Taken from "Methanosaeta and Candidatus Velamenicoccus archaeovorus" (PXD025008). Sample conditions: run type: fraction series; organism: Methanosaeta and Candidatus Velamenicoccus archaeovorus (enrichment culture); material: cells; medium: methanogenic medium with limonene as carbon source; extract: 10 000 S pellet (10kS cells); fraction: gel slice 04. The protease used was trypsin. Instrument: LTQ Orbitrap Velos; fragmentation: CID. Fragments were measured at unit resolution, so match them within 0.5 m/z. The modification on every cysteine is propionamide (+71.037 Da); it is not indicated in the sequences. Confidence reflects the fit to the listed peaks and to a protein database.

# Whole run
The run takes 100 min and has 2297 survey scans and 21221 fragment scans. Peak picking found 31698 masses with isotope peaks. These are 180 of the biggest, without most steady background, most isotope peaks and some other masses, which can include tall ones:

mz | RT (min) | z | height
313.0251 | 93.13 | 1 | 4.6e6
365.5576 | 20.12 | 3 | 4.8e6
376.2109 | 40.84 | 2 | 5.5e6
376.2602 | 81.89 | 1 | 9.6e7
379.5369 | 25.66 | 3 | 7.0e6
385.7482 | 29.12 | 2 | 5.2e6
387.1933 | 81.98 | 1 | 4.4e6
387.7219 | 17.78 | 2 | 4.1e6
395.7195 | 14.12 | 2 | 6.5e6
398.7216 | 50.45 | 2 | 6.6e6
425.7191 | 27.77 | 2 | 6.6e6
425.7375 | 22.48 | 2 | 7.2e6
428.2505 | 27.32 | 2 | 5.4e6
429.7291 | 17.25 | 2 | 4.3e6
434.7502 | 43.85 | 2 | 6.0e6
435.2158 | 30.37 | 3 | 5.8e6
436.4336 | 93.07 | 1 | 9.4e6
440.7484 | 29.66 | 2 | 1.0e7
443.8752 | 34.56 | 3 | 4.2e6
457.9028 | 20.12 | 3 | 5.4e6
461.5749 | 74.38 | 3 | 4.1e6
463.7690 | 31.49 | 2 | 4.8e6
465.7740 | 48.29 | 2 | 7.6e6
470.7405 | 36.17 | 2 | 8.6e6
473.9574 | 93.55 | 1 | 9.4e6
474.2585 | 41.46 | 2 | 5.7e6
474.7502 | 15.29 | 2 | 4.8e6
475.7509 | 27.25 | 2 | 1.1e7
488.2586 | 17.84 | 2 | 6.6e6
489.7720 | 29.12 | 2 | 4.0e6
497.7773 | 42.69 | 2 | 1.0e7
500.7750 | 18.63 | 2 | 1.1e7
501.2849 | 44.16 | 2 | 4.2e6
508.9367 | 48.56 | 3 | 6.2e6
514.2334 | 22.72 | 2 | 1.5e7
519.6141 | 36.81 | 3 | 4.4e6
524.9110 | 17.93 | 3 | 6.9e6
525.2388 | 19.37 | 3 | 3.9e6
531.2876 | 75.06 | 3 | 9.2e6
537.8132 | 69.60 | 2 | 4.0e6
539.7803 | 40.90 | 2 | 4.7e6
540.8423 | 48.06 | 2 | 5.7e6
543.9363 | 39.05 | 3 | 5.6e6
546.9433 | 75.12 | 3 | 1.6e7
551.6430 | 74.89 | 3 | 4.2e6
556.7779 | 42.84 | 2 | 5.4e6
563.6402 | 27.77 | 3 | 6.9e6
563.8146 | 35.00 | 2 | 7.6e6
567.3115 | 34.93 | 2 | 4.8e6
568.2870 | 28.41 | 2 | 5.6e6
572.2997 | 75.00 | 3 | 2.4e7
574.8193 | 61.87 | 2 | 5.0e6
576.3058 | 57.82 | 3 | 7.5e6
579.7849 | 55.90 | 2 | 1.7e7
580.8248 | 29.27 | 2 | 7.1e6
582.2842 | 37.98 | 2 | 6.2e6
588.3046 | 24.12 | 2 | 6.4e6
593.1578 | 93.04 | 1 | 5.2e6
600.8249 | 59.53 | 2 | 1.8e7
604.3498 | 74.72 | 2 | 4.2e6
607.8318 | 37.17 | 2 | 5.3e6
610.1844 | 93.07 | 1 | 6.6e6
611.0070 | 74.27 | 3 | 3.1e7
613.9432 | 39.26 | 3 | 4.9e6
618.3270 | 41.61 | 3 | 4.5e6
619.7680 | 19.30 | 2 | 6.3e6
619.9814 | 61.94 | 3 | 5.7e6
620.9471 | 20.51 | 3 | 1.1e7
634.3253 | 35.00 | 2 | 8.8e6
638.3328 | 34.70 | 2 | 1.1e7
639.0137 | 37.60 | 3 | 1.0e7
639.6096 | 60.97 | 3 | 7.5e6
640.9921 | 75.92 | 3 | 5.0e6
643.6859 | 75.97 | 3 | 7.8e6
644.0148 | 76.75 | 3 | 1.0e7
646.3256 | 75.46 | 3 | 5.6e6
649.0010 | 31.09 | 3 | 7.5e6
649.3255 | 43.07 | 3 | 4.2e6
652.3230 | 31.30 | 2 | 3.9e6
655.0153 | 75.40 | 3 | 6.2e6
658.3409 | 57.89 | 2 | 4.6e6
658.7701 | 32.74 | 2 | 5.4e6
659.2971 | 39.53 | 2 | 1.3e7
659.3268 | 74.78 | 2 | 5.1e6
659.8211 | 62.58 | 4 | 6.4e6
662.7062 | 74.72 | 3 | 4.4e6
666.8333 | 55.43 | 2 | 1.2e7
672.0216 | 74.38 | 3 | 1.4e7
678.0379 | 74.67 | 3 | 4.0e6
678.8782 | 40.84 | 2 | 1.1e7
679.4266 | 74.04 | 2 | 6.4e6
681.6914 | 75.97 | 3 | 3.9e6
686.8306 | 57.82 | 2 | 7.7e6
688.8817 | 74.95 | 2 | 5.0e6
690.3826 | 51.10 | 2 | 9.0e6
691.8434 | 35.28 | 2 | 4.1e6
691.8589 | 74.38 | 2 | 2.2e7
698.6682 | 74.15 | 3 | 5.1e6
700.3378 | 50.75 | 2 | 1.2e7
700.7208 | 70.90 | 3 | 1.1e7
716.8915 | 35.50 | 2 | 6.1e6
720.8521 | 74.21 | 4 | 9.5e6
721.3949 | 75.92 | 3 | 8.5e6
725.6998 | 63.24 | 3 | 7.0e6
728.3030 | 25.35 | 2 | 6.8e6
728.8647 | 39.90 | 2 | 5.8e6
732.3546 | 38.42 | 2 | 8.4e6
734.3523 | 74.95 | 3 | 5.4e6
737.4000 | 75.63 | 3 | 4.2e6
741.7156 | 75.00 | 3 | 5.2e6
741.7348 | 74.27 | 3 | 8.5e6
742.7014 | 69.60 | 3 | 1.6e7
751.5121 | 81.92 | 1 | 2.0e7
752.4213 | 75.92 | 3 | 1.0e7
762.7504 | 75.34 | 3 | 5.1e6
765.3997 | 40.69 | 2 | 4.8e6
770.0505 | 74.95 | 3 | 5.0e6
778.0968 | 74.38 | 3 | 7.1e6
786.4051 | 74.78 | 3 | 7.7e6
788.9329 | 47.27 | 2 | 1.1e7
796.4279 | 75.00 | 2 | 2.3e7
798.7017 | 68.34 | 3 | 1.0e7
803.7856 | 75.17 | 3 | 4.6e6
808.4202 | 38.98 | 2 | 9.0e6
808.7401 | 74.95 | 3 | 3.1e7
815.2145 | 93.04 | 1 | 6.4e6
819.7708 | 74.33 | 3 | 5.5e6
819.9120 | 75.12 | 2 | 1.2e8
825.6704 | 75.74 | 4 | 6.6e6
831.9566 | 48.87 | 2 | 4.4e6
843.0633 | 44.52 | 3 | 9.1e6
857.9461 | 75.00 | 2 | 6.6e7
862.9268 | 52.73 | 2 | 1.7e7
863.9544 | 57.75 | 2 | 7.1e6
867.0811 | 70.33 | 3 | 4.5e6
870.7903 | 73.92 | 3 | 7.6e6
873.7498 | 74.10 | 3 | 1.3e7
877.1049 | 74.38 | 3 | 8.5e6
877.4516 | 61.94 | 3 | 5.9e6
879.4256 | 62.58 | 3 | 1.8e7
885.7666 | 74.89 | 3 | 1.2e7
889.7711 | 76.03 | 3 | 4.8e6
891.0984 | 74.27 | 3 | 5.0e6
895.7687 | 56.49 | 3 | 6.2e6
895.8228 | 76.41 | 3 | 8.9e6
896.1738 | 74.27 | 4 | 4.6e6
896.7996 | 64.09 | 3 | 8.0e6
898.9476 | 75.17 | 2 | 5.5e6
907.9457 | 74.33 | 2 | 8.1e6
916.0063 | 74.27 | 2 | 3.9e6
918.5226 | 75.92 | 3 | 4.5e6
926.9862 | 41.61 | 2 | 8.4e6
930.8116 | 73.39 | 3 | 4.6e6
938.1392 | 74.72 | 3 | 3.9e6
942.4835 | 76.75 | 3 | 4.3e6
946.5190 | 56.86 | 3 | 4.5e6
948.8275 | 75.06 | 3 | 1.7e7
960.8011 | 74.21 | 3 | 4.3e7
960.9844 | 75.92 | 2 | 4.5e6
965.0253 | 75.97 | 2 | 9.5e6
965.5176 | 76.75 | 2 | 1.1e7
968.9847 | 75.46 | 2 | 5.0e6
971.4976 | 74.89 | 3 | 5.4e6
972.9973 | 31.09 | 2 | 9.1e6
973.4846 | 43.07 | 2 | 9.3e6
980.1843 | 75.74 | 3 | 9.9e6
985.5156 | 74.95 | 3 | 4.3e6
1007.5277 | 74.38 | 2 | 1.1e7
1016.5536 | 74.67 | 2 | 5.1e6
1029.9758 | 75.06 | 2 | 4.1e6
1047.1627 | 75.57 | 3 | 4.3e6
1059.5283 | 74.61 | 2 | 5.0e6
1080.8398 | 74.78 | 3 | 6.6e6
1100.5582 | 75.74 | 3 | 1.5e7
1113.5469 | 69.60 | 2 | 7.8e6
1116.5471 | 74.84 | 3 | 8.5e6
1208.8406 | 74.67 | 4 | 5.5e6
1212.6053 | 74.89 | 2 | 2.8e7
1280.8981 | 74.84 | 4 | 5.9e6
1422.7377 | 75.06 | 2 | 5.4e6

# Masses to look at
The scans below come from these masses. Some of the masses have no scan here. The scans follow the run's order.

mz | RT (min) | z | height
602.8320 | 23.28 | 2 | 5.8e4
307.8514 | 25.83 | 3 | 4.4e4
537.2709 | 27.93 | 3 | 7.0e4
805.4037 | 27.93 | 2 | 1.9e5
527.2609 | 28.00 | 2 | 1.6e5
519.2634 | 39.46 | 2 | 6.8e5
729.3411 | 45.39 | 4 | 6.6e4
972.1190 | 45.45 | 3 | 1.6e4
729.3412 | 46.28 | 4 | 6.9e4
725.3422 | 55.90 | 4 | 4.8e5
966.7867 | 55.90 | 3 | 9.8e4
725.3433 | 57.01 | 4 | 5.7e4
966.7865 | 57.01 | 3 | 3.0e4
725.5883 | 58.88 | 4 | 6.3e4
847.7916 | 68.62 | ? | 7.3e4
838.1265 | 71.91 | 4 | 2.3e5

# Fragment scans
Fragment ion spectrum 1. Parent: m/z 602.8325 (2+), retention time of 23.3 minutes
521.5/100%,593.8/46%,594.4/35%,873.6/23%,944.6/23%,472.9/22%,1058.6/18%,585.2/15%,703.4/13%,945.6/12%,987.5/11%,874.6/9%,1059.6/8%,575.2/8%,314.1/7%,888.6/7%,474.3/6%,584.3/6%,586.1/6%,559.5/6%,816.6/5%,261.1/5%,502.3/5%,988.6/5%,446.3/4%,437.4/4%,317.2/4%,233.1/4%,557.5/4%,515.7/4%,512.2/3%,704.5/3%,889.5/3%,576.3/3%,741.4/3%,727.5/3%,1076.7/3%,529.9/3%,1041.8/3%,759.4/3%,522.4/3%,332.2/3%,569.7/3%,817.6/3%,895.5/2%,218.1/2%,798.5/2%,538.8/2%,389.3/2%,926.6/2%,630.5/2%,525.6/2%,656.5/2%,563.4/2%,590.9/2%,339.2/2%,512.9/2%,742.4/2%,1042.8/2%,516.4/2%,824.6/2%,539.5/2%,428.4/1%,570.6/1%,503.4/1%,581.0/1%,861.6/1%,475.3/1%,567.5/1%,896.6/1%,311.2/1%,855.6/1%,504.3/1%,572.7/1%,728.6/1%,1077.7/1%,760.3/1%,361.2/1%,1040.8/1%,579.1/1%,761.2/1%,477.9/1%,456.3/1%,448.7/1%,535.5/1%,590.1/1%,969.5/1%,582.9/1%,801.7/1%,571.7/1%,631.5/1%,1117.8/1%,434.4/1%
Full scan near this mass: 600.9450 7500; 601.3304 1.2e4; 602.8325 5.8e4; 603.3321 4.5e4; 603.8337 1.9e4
Candidate peptides:
1. YPAGLKEEVAK 0.99
Ion assignments: 218.1 is y_2, 317.2 is y_3, 446.3 is y_4, 575.2 is y_5, 703.4 is y_6, 816.6 is y_7, 873.6 is y_8, 437.4 is y_8^2, 944.6 is y_9, 472.9 is y_9^2, 521.5 is y_10^2, 261.1 is b_2, 332.2 is b_3, 389.3 is b_4, 502.3 is b_5, 630.5 is b_6, 759.4 is b_7, 888.6 is b_8, 987.5 is b_9, 1058.6 is b_10, 798.5 is y_7-H2O, 926.6 is y_9-H2O, 314.1 is b_3-H2O, 741.4 is b_7-H2O, 233.1 is a_2, 593.8 is precursor-H2O^2, 503.4 is b_5+i, 576.3 is y_5+i, 631.5 is b_6+i, 704.5 is y_6+i, 760.3 is b_7+i, 817.6 is y_7+i, 874.6 is y_8+i, 889.5 is b_8+i, 945.6 is y_9+i, 988.6 is b_9+i, 1059.6 is b_10+i

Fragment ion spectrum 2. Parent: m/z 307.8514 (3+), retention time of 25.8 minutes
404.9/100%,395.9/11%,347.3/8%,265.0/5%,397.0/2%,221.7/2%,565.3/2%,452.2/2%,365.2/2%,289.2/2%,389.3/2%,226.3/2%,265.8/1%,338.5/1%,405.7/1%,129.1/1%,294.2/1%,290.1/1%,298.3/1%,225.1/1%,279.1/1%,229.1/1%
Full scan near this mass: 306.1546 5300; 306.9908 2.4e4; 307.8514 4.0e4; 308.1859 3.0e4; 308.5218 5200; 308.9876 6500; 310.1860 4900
Candidate peptides:
1. IDKLSAFK 0.99
Ion assignments: 565.3 is y_5, 347.3 is y_6^2, 404.9 is y_7^2, 395.9 is y_7-H2O^2

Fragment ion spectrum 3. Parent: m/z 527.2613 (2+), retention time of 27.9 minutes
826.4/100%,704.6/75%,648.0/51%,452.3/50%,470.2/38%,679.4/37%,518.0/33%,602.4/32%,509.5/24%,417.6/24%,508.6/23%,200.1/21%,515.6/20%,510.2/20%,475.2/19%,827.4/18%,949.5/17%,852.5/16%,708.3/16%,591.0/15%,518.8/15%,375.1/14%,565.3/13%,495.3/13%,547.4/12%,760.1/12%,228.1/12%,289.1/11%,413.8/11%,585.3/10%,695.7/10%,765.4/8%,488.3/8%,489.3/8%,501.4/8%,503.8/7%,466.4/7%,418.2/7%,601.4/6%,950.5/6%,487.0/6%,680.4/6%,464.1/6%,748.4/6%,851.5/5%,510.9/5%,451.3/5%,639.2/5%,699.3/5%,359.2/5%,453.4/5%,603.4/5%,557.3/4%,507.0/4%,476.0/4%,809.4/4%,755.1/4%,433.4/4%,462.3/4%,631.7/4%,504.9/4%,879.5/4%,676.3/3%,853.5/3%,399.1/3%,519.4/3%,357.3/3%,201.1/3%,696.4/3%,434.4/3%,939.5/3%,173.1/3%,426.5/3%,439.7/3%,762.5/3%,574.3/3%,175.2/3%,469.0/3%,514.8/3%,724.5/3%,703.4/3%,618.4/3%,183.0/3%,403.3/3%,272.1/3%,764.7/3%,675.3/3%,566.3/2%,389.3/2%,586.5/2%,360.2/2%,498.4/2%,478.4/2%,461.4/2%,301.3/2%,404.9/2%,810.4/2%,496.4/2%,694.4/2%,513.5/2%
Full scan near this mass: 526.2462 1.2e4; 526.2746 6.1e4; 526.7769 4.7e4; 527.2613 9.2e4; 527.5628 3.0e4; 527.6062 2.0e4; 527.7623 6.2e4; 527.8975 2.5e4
Candidate peptides:
1. NIM[Oxidation]NLYNR 0.99
Ion assignments: 175.2 is y_1, 289.1 is y_2, 452.3 is y_3, 565.3 is y_4, 679.4 is y_5, 826.4 is y_6, 413.8 is y_6^2, 939.5 is y_7, 470.2 is y_7^2, 228.1 is b_2, 375.1 is b_3, 489.3 is b_4, 602.4 is b_5, 765.4 is b_6, 272.1 is y_2-NH3, 809.4 is y_6-NH3, 357.3 is b_3-H2O, 585.3 is b_5-NH3, 748.4 is b_6-NH3, 200.1 is a_2, 518.0 is precursor-H2O^2, 453.4 is y_3+i, 566.3 is y_4+i, 586.5 is b_5-NH3+i, 603.4 is b_5+i, 680.4 is y_5+i, 810.4 is y_6-NH3+i, 827.4 is y_6+i

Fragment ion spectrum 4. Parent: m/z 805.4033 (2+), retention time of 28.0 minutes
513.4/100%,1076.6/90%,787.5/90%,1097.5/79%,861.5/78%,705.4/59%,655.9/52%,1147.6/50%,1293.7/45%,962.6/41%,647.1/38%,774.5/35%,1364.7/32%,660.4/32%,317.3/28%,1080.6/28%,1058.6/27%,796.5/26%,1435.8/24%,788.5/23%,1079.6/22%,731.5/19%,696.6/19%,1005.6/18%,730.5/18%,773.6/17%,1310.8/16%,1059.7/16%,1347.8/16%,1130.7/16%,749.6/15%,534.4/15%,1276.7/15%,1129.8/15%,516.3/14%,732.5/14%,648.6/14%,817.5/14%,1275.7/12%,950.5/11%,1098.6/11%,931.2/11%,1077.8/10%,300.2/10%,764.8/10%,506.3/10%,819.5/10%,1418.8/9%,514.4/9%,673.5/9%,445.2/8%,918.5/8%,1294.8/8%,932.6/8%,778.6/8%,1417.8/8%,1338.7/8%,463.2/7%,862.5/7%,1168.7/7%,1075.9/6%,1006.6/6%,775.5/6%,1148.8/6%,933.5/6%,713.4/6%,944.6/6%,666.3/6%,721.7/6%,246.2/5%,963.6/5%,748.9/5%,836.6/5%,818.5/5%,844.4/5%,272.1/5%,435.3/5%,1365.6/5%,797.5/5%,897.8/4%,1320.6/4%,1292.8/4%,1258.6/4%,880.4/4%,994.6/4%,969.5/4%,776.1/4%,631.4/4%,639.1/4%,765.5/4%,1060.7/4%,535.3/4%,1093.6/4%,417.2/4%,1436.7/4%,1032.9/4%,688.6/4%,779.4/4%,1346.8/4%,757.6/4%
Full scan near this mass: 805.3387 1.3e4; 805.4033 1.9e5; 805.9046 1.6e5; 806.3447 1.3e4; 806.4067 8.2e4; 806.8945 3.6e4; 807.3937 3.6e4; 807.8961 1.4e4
Candidate peptides:
1. SIVYANTSNM[Oxidation]PVAAR 0.99
Ion assignments: 246.2 is y_2, 317.3 is y_3, 513.4 is y_5, 660.4 is y_6, 774.5 is y_7, 861.5 is y_8, 962.6 is y_9, 1076.6 is y_10, 1147.6 is y_11, 1310.8 is y_12, 655.9 is y_12^2, 705.4 is y_13^2, 300.2 is b_3, 463.2 is b_4, 534.4 is b_5, 836.6 is b_8, 950.5 is b_9, 1097.5 is b_10, 1293.7 is b_12, 1364.7 is b_13, 1435.8 is b_14, 844.4 is y_8-NH3, 944.6 is y_9-H2O, 1058.6 is y_10-H2O, 1130.7 is y_11-NH3, 647.1 is y_12-H2O^2, 696.6 is y_13-H2O^2, 516.3 is b_5-H2O, 631.4 is b_6-NH3, 731.5 is b_7-H2O, 819.5 is b_8-NH3, 932.6 is b_9-H2O, 1079.6 is b_10-H2O, 1275.7 is b_12-H2O, 1276.7 is b_12-NH3, 1346.8 is b_13-H2O, 1347.8 is b_13-NH3, 1417.8 is b_14-H2O, 1418.8 is b_14-NH3, 435.3 is a_4, 506.3 is a_5, 796.5 is precursor-H2O^2, 514.4 is y_5+i, 535.3 is b_5+i, 775.5 is y_7+i, 862.5 is y_8+i, 963.6 is y_9+i, 1059.7 is y_10-H2O+i, 1077.8 is y_10+i, 1098.6 is b_10+i, 1148.8 is y_11+i, 1294.8 is b_12+i, 1365.6 is b_13+i, 1436.7 is b_14+i

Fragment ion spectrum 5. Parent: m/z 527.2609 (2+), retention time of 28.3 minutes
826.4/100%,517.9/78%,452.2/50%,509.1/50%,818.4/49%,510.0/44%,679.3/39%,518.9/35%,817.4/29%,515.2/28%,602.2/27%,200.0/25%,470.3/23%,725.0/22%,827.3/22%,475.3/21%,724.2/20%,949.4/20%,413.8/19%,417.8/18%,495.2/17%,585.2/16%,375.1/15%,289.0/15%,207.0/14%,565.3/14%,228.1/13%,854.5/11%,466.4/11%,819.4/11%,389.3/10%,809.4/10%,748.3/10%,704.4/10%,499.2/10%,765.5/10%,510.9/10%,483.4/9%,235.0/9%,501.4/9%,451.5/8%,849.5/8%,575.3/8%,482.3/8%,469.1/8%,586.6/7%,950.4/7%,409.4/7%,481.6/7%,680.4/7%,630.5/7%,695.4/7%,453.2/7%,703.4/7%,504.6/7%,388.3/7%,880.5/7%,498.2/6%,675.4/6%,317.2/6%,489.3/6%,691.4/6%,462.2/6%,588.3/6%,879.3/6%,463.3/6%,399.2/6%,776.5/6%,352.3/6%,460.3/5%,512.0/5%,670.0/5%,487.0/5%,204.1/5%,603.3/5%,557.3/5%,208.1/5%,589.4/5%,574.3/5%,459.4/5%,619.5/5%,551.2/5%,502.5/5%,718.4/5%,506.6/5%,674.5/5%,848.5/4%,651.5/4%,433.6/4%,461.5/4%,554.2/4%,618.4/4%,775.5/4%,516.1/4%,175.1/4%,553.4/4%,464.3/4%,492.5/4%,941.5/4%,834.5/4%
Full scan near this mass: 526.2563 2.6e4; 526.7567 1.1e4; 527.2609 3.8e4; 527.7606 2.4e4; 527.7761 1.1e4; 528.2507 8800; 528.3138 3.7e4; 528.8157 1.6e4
The same precursor as scan 3 and at about the same time. Recurring here: that scan's y_1, y_2, y_3, y_4, y_5, y_6, y_6^2 and y_7^2.
Candidate peptides:
1. NIM[Oxidation]NLYNR 0.99
Ion assignments: 175.1 is y_1, 289.0 is y_2, 452.2 is y_3, 565.3 is y_4, 679.3 is y_5, 826.4 is y_6, 413.8 is y_6^2, 470.3 is y_7^2, 228.1 is b_2, 375.1 is b_3, 489.3 is b_4, 602.2 is b_5, 765.5 is b_6, 879.3 is b_7, 585.2 is b_5-NH3, 748.3 is b_6-NH3, 200.0 is a_2, 517.9 is precursor-H2O^2, 453.2 is y_3+i, 603.3 is b_5+i, 680.4 is y_5+i, 827.3 is y_6+i

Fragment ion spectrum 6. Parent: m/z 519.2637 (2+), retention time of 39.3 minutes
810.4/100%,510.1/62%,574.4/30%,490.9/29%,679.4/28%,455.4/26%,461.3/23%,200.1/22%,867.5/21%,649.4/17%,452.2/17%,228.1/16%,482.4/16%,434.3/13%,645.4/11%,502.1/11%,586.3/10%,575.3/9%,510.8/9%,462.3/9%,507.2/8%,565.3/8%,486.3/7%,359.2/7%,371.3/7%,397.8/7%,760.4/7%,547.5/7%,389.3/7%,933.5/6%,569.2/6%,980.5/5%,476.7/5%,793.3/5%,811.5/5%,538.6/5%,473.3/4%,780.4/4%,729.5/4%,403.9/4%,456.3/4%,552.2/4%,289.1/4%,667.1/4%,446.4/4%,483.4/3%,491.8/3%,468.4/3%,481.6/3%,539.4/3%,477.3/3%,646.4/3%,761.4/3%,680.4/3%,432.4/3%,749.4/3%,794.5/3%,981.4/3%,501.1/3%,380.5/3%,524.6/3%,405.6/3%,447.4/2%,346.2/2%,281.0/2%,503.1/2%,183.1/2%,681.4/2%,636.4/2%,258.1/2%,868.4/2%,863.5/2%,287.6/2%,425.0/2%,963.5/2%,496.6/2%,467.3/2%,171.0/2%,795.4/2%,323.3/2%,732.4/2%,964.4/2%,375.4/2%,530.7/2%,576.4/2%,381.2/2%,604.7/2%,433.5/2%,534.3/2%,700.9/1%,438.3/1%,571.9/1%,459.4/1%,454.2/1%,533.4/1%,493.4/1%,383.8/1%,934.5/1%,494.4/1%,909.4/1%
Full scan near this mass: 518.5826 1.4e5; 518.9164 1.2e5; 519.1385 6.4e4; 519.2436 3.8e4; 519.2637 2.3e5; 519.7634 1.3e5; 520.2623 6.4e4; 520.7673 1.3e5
Relative to scan 5, the neutral mass is about 15.99 Da lighter. Recurring here: that scan's b_2, y_2, y_3, y_4 and y_5. Moved by the same mass: that scan's b_3 to 359.2, b_4 to 473.3, b_5 to 586.3, b_6 to 749.4, b_7 to 863.5.
Candidate peptides:
1. NIMNLYNR 0.99
Ion assignments: 289.1 is y_2, 452.2 is y_3, 565.3 is y_4, 679.4 is y_5, 810.4 is y_6, 228.1 is b_2, 359.2 is b_3, 473.3 is b_4, 586.3 is b_5, 749.4 is b_6, 863.5 is b_7, 434.3 is y_3-H2O, 200.1 is a_2, 510.1 is precursor-H2O^2, 680.4 is y_5+i, 811.5 is y_6+i

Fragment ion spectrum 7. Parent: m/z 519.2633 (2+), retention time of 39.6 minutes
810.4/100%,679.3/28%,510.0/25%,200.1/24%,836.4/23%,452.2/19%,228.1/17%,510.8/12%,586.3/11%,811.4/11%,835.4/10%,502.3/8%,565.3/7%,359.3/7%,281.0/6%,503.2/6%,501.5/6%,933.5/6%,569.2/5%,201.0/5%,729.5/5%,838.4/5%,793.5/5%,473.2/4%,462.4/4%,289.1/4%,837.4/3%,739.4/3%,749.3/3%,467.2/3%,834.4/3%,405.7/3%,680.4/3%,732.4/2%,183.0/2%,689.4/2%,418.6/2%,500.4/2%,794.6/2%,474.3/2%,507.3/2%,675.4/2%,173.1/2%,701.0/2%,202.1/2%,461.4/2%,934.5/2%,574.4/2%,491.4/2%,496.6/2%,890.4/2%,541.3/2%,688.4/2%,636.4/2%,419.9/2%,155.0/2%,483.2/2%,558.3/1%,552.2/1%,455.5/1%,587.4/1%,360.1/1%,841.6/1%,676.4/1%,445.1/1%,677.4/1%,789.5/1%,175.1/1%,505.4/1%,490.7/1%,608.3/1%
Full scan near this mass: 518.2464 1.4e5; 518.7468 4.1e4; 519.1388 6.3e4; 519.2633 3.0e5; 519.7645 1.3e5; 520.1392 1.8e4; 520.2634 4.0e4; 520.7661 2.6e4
The same precursor as scan 6 and at about the same time. Recurring here: that scan's b_4, b_5, b_6, y_2, y_3, y_4, y_5 and y_6.
Candidate peptides:
1. NIMNLYNR 0.99
Ion assignments: 289.1 is y_2, 452.2 is y_3, 565.3 is y_4, 679.3 is y_5, 810.4 is y_6, 405.7 is y_6^2, 462.4 is y_7^2, 228.1 is b_2, 359.3 is b_3, 473.2 is b_4, 586.3 is b_5, 749.3 is b_6, 569.2 is b_5-NH3, 732.4 is b_6-NH3, 200.1 is a_2, 835.4 is a_7, 510.0 is precursor-H2O^2, 360.1 is b_3+i, 587.4 is b_5+i, 680.4 is y_5+i, 811.4 is y_6+i

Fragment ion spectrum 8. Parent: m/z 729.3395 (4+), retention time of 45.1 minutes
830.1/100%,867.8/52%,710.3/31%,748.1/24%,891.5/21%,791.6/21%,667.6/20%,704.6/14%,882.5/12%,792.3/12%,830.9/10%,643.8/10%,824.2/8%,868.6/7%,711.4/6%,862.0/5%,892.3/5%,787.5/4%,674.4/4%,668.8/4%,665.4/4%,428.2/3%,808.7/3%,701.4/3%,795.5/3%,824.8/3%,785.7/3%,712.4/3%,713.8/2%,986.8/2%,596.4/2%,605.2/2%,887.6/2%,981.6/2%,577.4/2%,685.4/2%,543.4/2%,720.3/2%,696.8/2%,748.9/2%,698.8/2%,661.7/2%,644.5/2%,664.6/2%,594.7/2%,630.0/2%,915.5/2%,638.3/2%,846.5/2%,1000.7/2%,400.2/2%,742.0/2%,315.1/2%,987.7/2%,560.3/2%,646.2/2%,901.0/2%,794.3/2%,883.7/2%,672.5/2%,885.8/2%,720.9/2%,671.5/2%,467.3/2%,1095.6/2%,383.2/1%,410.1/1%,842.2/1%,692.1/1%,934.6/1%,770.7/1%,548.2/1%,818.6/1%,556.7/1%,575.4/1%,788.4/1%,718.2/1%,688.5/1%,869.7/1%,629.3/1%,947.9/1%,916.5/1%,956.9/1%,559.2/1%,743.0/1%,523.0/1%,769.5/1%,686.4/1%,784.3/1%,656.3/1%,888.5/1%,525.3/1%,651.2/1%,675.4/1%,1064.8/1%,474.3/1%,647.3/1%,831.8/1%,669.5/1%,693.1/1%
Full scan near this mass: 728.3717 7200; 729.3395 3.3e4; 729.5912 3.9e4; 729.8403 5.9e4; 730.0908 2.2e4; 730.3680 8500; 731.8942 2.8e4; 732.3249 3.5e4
Candidate peptides:
1. GGEALDMLQAM[Oxidation]NTGHDGSLTTIHANSTR 0.98
Ion assignments: 685.4 is y_6, 643.8 is y_18^3, 710.3 is y_20^3, 748.1 is y_21^3, 791.6 is y_22^3, 867.8 is y_24^3, 428.2 is b_5, 543.4 is b_6, 674.4 is b_7, 787.5 is b_8, 667.6 is y_19^3 or y_6-H2O, 824.2 is y_23-H2O^3 or y_23-NH3^3, 882.5 is y_8-NH3 or y_17-H2O^2, 891.5 is y_17^2 or y_25^3, 675.4 is b_7+i, 686.4 is y_6+i, 788.4 is b_8+i

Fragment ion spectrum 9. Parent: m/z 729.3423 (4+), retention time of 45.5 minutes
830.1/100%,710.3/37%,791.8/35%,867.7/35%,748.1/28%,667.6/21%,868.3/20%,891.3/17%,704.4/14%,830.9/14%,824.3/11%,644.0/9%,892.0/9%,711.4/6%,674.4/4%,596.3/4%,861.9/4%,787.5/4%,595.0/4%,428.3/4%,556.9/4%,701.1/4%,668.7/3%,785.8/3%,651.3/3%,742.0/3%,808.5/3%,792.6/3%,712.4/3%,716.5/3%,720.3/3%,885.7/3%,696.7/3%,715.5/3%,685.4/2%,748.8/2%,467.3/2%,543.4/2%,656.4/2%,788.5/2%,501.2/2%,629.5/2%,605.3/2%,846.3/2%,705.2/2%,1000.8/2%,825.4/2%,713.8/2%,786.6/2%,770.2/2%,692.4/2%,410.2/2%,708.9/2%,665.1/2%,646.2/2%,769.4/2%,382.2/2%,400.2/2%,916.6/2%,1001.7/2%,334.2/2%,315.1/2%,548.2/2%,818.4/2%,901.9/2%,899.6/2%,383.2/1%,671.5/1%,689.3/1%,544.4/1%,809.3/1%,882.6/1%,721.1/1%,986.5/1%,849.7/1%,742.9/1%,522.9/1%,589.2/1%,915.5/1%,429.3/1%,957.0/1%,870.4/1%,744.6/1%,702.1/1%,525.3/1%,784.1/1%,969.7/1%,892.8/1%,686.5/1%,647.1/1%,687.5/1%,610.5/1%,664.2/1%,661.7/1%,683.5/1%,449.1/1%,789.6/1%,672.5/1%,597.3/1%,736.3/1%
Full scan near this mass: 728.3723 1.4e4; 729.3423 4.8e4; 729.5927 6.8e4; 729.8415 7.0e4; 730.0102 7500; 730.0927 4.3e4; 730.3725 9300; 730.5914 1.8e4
Same precursor as scan 8 and at about the same time. Shared peaks include that scan's b_7, b_8, y_6, y_18^3, y_20^3, y_21^3, y_22^3 and y_24^3.
Candidate peptides:
1. GGEALDMLQAM[Oxidation]NTGHDGSLTTIHANSTR 0.99
Ion assignments: 685.4 is y_6, 644.0 is y_18^3, 667.6 is y_19^3, 710.3 is y_20^3, 748.1 is y_21^3, 791.8 is y_22^3, 867.7 is y_24^3, 428.3 is b_5, 543.4 is b_6, 674.4 is b_7, 787.5 is b_8, 656.4 is b_7-H2O, 704.4 is y_20-H2O^3 or y_20-NH3^3, 891.3 is y_25^3 or y_17^2, 429.3 is b_5+i, 686.5 is y_6+i, 788.5 is b_8+i

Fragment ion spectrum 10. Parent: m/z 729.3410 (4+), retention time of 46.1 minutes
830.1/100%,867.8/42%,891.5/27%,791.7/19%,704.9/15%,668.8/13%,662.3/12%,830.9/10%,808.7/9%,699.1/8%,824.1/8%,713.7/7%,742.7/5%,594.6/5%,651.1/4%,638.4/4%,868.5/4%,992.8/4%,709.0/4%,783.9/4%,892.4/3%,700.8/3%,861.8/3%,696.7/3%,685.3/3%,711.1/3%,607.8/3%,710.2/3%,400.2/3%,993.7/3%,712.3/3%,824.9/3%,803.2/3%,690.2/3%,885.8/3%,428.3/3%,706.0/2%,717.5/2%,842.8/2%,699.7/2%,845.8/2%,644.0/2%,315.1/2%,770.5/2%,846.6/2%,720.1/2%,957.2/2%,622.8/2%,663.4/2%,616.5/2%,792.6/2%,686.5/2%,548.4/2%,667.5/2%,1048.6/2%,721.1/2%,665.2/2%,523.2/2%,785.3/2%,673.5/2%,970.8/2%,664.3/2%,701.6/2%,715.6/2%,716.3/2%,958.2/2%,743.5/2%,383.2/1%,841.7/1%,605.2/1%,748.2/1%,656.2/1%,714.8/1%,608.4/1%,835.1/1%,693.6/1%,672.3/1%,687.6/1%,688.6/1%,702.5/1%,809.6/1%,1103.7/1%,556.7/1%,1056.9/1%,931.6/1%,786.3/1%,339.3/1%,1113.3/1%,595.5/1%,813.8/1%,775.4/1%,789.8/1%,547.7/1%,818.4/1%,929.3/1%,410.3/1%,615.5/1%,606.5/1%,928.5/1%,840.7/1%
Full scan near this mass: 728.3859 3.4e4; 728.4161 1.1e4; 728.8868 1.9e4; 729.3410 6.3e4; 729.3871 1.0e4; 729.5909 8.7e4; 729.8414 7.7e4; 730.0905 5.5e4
The same precursor as scan 9. A modification may sit on another residue here, which would move the fragments between the two sites. The peaks in common include that scan's b_5, y_6, y_22^3 and y_24^3.
Candidate peptides:
1. GGEALDM[Oxidation]LQAMNTGHDGSLTTIHANSTR 0.98
Ion assignments: 685.3 is y_6, 957.2 is y_18^2, 704.9 is y_20^3, 791.7 is y_22^3, 867.8 is y_24^3, 315.1 is b_4, 428.3 is b_5, 690.2 is b_7, 662.3 is y_19^3 or a_7, 699.1 is y_20-H2O^3 or y_20-NH3^3, 891.5 is y_17^2 or y_25^3, 686.5 is y_6+i

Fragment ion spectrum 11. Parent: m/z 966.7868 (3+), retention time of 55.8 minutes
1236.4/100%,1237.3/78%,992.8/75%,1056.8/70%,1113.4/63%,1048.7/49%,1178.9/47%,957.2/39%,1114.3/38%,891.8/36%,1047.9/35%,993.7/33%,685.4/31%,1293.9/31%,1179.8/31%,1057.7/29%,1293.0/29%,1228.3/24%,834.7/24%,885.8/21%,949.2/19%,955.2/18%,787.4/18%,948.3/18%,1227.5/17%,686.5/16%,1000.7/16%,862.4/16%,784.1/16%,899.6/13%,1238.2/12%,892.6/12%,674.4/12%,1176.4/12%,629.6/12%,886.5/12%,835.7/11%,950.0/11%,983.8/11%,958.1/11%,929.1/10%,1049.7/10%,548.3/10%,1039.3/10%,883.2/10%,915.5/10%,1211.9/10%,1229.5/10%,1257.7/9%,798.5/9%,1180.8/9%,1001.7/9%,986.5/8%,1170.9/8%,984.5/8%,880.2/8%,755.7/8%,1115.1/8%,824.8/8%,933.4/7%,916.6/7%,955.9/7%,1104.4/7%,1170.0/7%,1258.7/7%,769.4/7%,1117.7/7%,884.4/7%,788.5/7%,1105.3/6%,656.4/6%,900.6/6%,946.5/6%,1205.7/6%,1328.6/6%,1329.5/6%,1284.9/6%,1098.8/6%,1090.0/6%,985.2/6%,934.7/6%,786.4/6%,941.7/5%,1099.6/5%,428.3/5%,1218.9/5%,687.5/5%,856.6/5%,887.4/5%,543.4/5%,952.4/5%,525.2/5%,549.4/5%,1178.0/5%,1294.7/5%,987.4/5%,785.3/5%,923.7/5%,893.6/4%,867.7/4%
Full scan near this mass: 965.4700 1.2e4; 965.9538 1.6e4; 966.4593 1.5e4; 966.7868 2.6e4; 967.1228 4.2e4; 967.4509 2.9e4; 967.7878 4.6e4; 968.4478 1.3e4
Relative to scan 8, this peptide measures about 15.99 Da lighter. Shared peaks include scan 8's b_5, b_6, b_7, b_8 and y_6. Moved by the same mass, divided by the ion's charge: that scan's y_24^3 to 862.4.
Candidate peptides:
1. GGEALDMLQAMNTGHDGSLTTIHANSTR 0.99
Ion assignments: 548.3 is y_5, 685.4 is y_6, 798.5 is y_7, 899.6 is y_8, 1257.7 is y_12, 629.6 is y_12^2, 784.1 is y_15^2, 834.7 is y_16^2, 891.8 is y_17^2, 957.2 is y_18^2, 992.8 is y_19^2, 1056.8 is y_20^2, 1178.9 is y_22^2, 1236.4 is y_23^2, 1293.0 is y_24^2, 862.4 is y_24^3, 929.1 is y_26^3, 428.3 is b_5, 543.4 is b_6, 674.4 is b_7, 787.4 is b_8, 915.5 is b_9, 986.5 is b_10, 1117.7 is b_11, 1176.4 is b_23^2, 1211.9 is b_24^2, 525.2 is b_6-H2O, 769.4 is b_8-H2O, 1000.7 is y_9 or b_20^2, 1113.4 is y_21^2 or y_10, 549.4 is y_5+i, 686.5 is y_6+i, 788.5 is b_8+i, 900.6 is y_8+i, 916.6 is b_9+i, 987.4 is b_10+i, 1258.7 is y_12+i

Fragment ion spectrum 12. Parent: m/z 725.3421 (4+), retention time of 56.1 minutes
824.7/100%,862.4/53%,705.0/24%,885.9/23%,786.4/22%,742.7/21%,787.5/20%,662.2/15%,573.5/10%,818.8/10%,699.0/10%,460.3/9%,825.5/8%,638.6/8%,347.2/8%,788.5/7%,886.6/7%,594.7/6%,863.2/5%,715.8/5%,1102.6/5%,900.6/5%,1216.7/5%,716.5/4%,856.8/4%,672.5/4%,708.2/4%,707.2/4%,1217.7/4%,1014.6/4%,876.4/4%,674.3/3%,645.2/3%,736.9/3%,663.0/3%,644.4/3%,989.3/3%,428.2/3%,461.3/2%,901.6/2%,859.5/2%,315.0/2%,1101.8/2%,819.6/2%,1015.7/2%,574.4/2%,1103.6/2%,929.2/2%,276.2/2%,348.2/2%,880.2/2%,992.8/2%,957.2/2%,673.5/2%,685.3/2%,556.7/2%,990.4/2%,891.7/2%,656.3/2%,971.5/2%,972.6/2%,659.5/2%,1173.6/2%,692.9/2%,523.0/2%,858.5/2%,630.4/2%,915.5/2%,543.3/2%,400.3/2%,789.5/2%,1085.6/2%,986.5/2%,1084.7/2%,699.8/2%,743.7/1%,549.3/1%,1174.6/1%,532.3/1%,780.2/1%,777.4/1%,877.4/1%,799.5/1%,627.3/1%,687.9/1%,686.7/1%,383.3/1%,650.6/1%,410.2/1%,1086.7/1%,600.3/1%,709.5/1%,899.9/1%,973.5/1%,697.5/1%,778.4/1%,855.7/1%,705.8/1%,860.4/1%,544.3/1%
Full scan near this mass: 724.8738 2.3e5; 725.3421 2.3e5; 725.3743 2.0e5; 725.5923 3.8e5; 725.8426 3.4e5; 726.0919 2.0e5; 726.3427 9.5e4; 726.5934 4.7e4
Same neutral mass as scan 11, at another charge and at about the same time. The peaks in common include that scan's b_5, b_7 and y_24^3.
Candidate peptides:
1. GGEALDMLQAMNTGHDGSLTTIHANSTR 0.99
Ion assignments: 276.2 is y_2, 662.2 is y_19^3, 705.0 is y_20^3, 742.7 is y_21^3, 786.4 is y_22^3, 824.7 is y_23^3, 862.4 is y_24^3, 885.9 is y_25^3, 315.0 is b_4, 428.2 is b_5, 674.3 is b_7, 460.3 is y_4-NH3, 825.5 is y_16-H2O^2, 699.0 is y_20-H2O^3 or y_20-NH3^3, 818.8 is y_23-H2O^3 or y_23-NH3^3, 461.3 is y_4-NH3+i

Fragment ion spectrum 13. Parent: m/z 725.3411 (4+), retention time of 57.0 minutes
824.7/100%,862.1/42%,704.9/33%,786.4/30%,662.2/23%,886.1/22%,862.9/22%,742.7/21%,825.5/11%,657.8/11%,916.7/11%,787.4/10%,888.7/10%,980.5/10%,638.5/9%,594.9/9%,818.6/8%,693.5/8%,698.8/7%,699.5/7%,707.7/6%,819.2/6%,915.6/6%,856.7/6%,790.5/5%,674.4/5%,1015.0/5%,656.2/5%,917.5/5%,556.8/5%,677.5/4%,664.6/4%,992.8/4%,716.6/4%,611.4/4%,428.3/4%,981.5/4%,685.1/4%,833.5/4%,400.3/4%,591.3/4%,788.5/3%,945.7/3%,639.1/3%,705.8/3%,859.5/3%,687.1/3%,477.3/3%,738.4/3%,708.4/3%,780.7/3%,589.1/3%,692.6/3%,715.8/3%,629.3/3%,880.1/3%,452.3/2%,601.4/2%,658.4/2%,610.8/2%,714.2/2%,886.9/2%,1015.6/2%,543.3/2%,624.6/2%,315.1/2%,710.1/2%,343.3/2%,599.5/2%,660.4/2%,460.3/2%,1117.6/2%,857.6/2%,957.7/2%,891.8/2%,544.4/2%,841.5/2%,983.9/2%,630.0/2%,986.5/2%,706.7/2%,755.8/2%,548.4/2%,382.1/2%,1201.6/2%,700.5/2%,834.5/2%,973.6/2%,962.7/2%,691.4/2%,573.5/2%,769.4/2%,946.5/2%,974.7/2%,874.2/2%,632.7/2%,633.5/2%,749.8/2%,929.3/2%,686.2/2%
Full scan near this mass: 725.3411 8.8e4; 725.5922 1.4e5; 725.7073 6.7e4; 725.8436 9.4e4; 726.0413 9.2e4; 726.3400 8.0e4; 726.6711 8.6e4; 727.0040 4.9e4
Same neutral mass as scan 11, in a different charge state. Recurring here: that scan's b_5, b_6, b_7 and y_24^3.
Candidate peptides:
1. GGEALDMLQAMNTGHDGSLTTIHANSTR 0.99
Ion assignments: 477.3 is y_4, 594.9 is y_17^3, 638.5 is y_18^3, 662.2 is y_19^3, 704.9 is y_20^3, 742.7 is y_21^3, 786.4 is y_22^3, 824.7 is y_23^3, 862.1 is y_24^3, 886.1 is y_25^3, 315.1 is b_4, 428.3 is b_5, 543.3 is b_6, 674.4 is b_7, 825.5 is y_16-H2O^2

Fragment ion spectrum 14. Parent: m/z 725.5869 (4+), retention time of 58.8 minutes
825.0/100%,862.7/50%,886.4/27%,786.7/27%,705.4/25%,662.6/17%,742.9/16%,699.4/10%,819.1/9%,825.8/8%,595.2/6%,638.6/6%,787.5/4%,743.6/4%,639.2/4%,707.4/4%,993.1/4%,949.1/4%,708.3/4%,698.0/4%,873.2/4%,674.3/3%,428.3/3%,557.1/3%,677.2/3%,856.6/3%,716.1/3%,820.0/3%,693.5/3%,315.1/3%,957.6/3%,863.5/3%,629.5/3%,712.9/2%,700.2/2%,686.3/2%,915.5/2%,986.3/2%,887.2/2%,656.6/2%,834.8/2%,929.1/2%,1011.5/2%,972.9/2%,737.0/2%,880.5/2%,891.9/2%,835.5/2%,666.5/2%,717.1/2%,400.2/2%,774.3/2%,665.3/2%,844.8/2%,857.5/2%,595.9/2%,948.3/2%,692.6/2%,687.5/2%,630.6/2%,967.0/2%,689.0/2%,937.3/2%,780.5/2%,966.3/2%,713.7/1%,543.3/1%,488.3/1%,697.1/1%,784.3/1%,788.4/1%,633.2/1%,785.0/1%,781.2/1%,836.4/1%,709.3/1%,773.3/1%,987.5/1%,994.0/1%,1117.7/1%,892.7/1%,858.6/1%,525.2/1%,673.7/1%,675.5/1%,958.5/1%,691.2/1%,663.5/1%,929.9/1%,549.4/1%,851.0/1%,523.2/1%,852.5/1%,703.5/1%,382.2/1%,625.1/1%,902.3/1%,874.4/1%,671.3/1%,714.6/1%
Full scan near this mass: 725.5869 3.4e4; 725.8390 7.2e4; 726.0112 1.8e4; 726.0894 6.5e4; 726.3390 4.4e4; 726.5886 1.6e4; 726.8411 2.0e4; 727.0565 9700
Relative to scan 12, this peptide measures about 0.98 Da heavier. The peaks in common include that scan's b_7, y_19^3, y_20^3, y_21^3, y_22^3, y_23^3, y_24^3 and y_25^3.
Candidate peptides:
1. GGEALDMLQAMNTGHDGSLTTIHAN[Deamidated]STR 0.90
Ion assignments: 957.6 is y_18^2, 993.1 is y_19^2, 662.6 is y_19^3, 705.4 is y_20^3, 742.9 is y_21^3, 786.7 is y_22^3, 825.0 is y_23^3, 862.7 is y_24^3, 886.4 is y_25^3, 315.1 is b_4, 428.3 is b_5, 674.3 is b_7, 915.5 is b_9, 699.4 is y_20-H2O^3 or y_20-NH3^3, 819.1 is y_23-H2O^3 or y_23-NH3^3, 675.5 is b_7+i

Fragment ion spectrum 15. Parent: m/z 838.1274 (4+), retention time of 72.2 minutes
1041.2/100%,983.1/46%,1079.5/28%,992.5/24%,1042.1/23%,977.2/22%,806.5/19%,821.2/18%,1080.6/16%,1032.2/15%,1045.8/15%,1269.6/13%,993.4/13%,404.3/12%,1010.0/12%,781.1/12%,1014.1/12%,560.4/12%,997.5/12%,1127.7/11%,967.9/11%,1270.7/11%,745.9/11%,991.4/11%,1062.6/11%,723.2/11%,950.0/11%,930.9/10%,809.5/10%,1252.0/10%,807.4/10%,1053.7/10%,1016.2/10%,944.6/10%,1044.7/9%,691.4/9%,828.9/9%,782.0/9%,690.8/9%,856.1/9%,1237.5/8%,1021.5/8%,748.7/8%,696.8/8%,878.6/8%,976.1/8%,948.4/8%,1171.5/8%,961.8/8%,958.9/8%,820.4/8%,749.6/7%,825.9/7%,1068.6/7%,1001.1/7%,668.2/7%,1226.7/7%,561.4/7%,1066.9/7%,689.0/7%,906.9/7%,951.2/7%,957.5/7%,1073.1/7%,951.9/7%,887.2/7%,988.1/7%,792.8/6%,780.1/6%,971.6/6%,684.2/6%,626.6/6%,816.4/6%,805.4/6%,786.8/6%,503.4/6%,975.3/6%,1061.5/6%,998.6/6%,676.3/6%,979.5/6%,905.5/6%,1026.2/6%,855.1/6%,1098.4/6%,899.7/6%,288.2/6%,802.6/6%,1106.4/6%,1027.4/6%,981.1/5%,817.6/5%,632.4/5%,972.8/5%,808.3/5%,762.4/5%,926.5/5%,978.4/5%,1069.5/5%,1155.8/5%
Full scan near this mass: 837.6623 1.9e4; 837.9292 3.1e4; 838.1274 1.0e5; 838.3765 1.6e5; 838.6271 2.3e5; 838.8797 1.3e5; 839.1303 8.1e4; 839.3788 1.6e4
Candidate peptides: no peptide assigned

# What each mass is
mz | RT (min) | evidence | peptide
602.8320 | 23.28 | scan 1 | YPAGLKEEVAK
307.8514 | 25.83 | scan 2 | IDKLSAFK
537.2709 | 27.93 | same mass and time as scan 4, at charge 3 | SIVYANTSNM[Oxidation]PVAAR
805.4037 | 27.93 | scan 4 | SIVYANTSNM[Oxidation]PVAAR
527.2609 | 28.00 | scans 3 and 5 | NIM[Oxidation]NLYNR
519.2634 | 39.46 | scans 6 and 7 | NIMNLYNR
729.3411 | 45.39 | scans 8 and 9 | GGEALDMLQAM[Oxidation]NTGHDGSLTTIHANSTR
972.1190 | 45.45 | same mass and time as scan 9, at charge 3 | GGEALDMLQAM[Oxidation]NTGHDGSLTTIHANSTR
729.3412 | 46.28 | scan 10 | GGEALDM[Oxidation]LQAMNTGHDGSLTTIHANSTR
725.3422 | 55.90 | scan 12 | GGEALDMLQAMNTGHDGSLTTIHANSTR
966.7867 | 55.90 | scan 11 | GGEALDMLQAMNTGHDGSLTTIHANSTR
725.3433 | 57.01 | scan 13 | GGEALDMLQAMNTGHDGSLTTIHANSTR
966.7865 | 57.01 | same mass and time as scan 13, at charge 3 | GGEALDMLQAMNTGHDGSLTTIHANSTR
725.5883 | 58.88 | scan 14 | GGEALDMLQAMNTGHDGSLTTIHAN[Deamidated]STR
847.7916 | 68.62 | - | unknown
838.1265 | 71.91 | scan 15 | unknown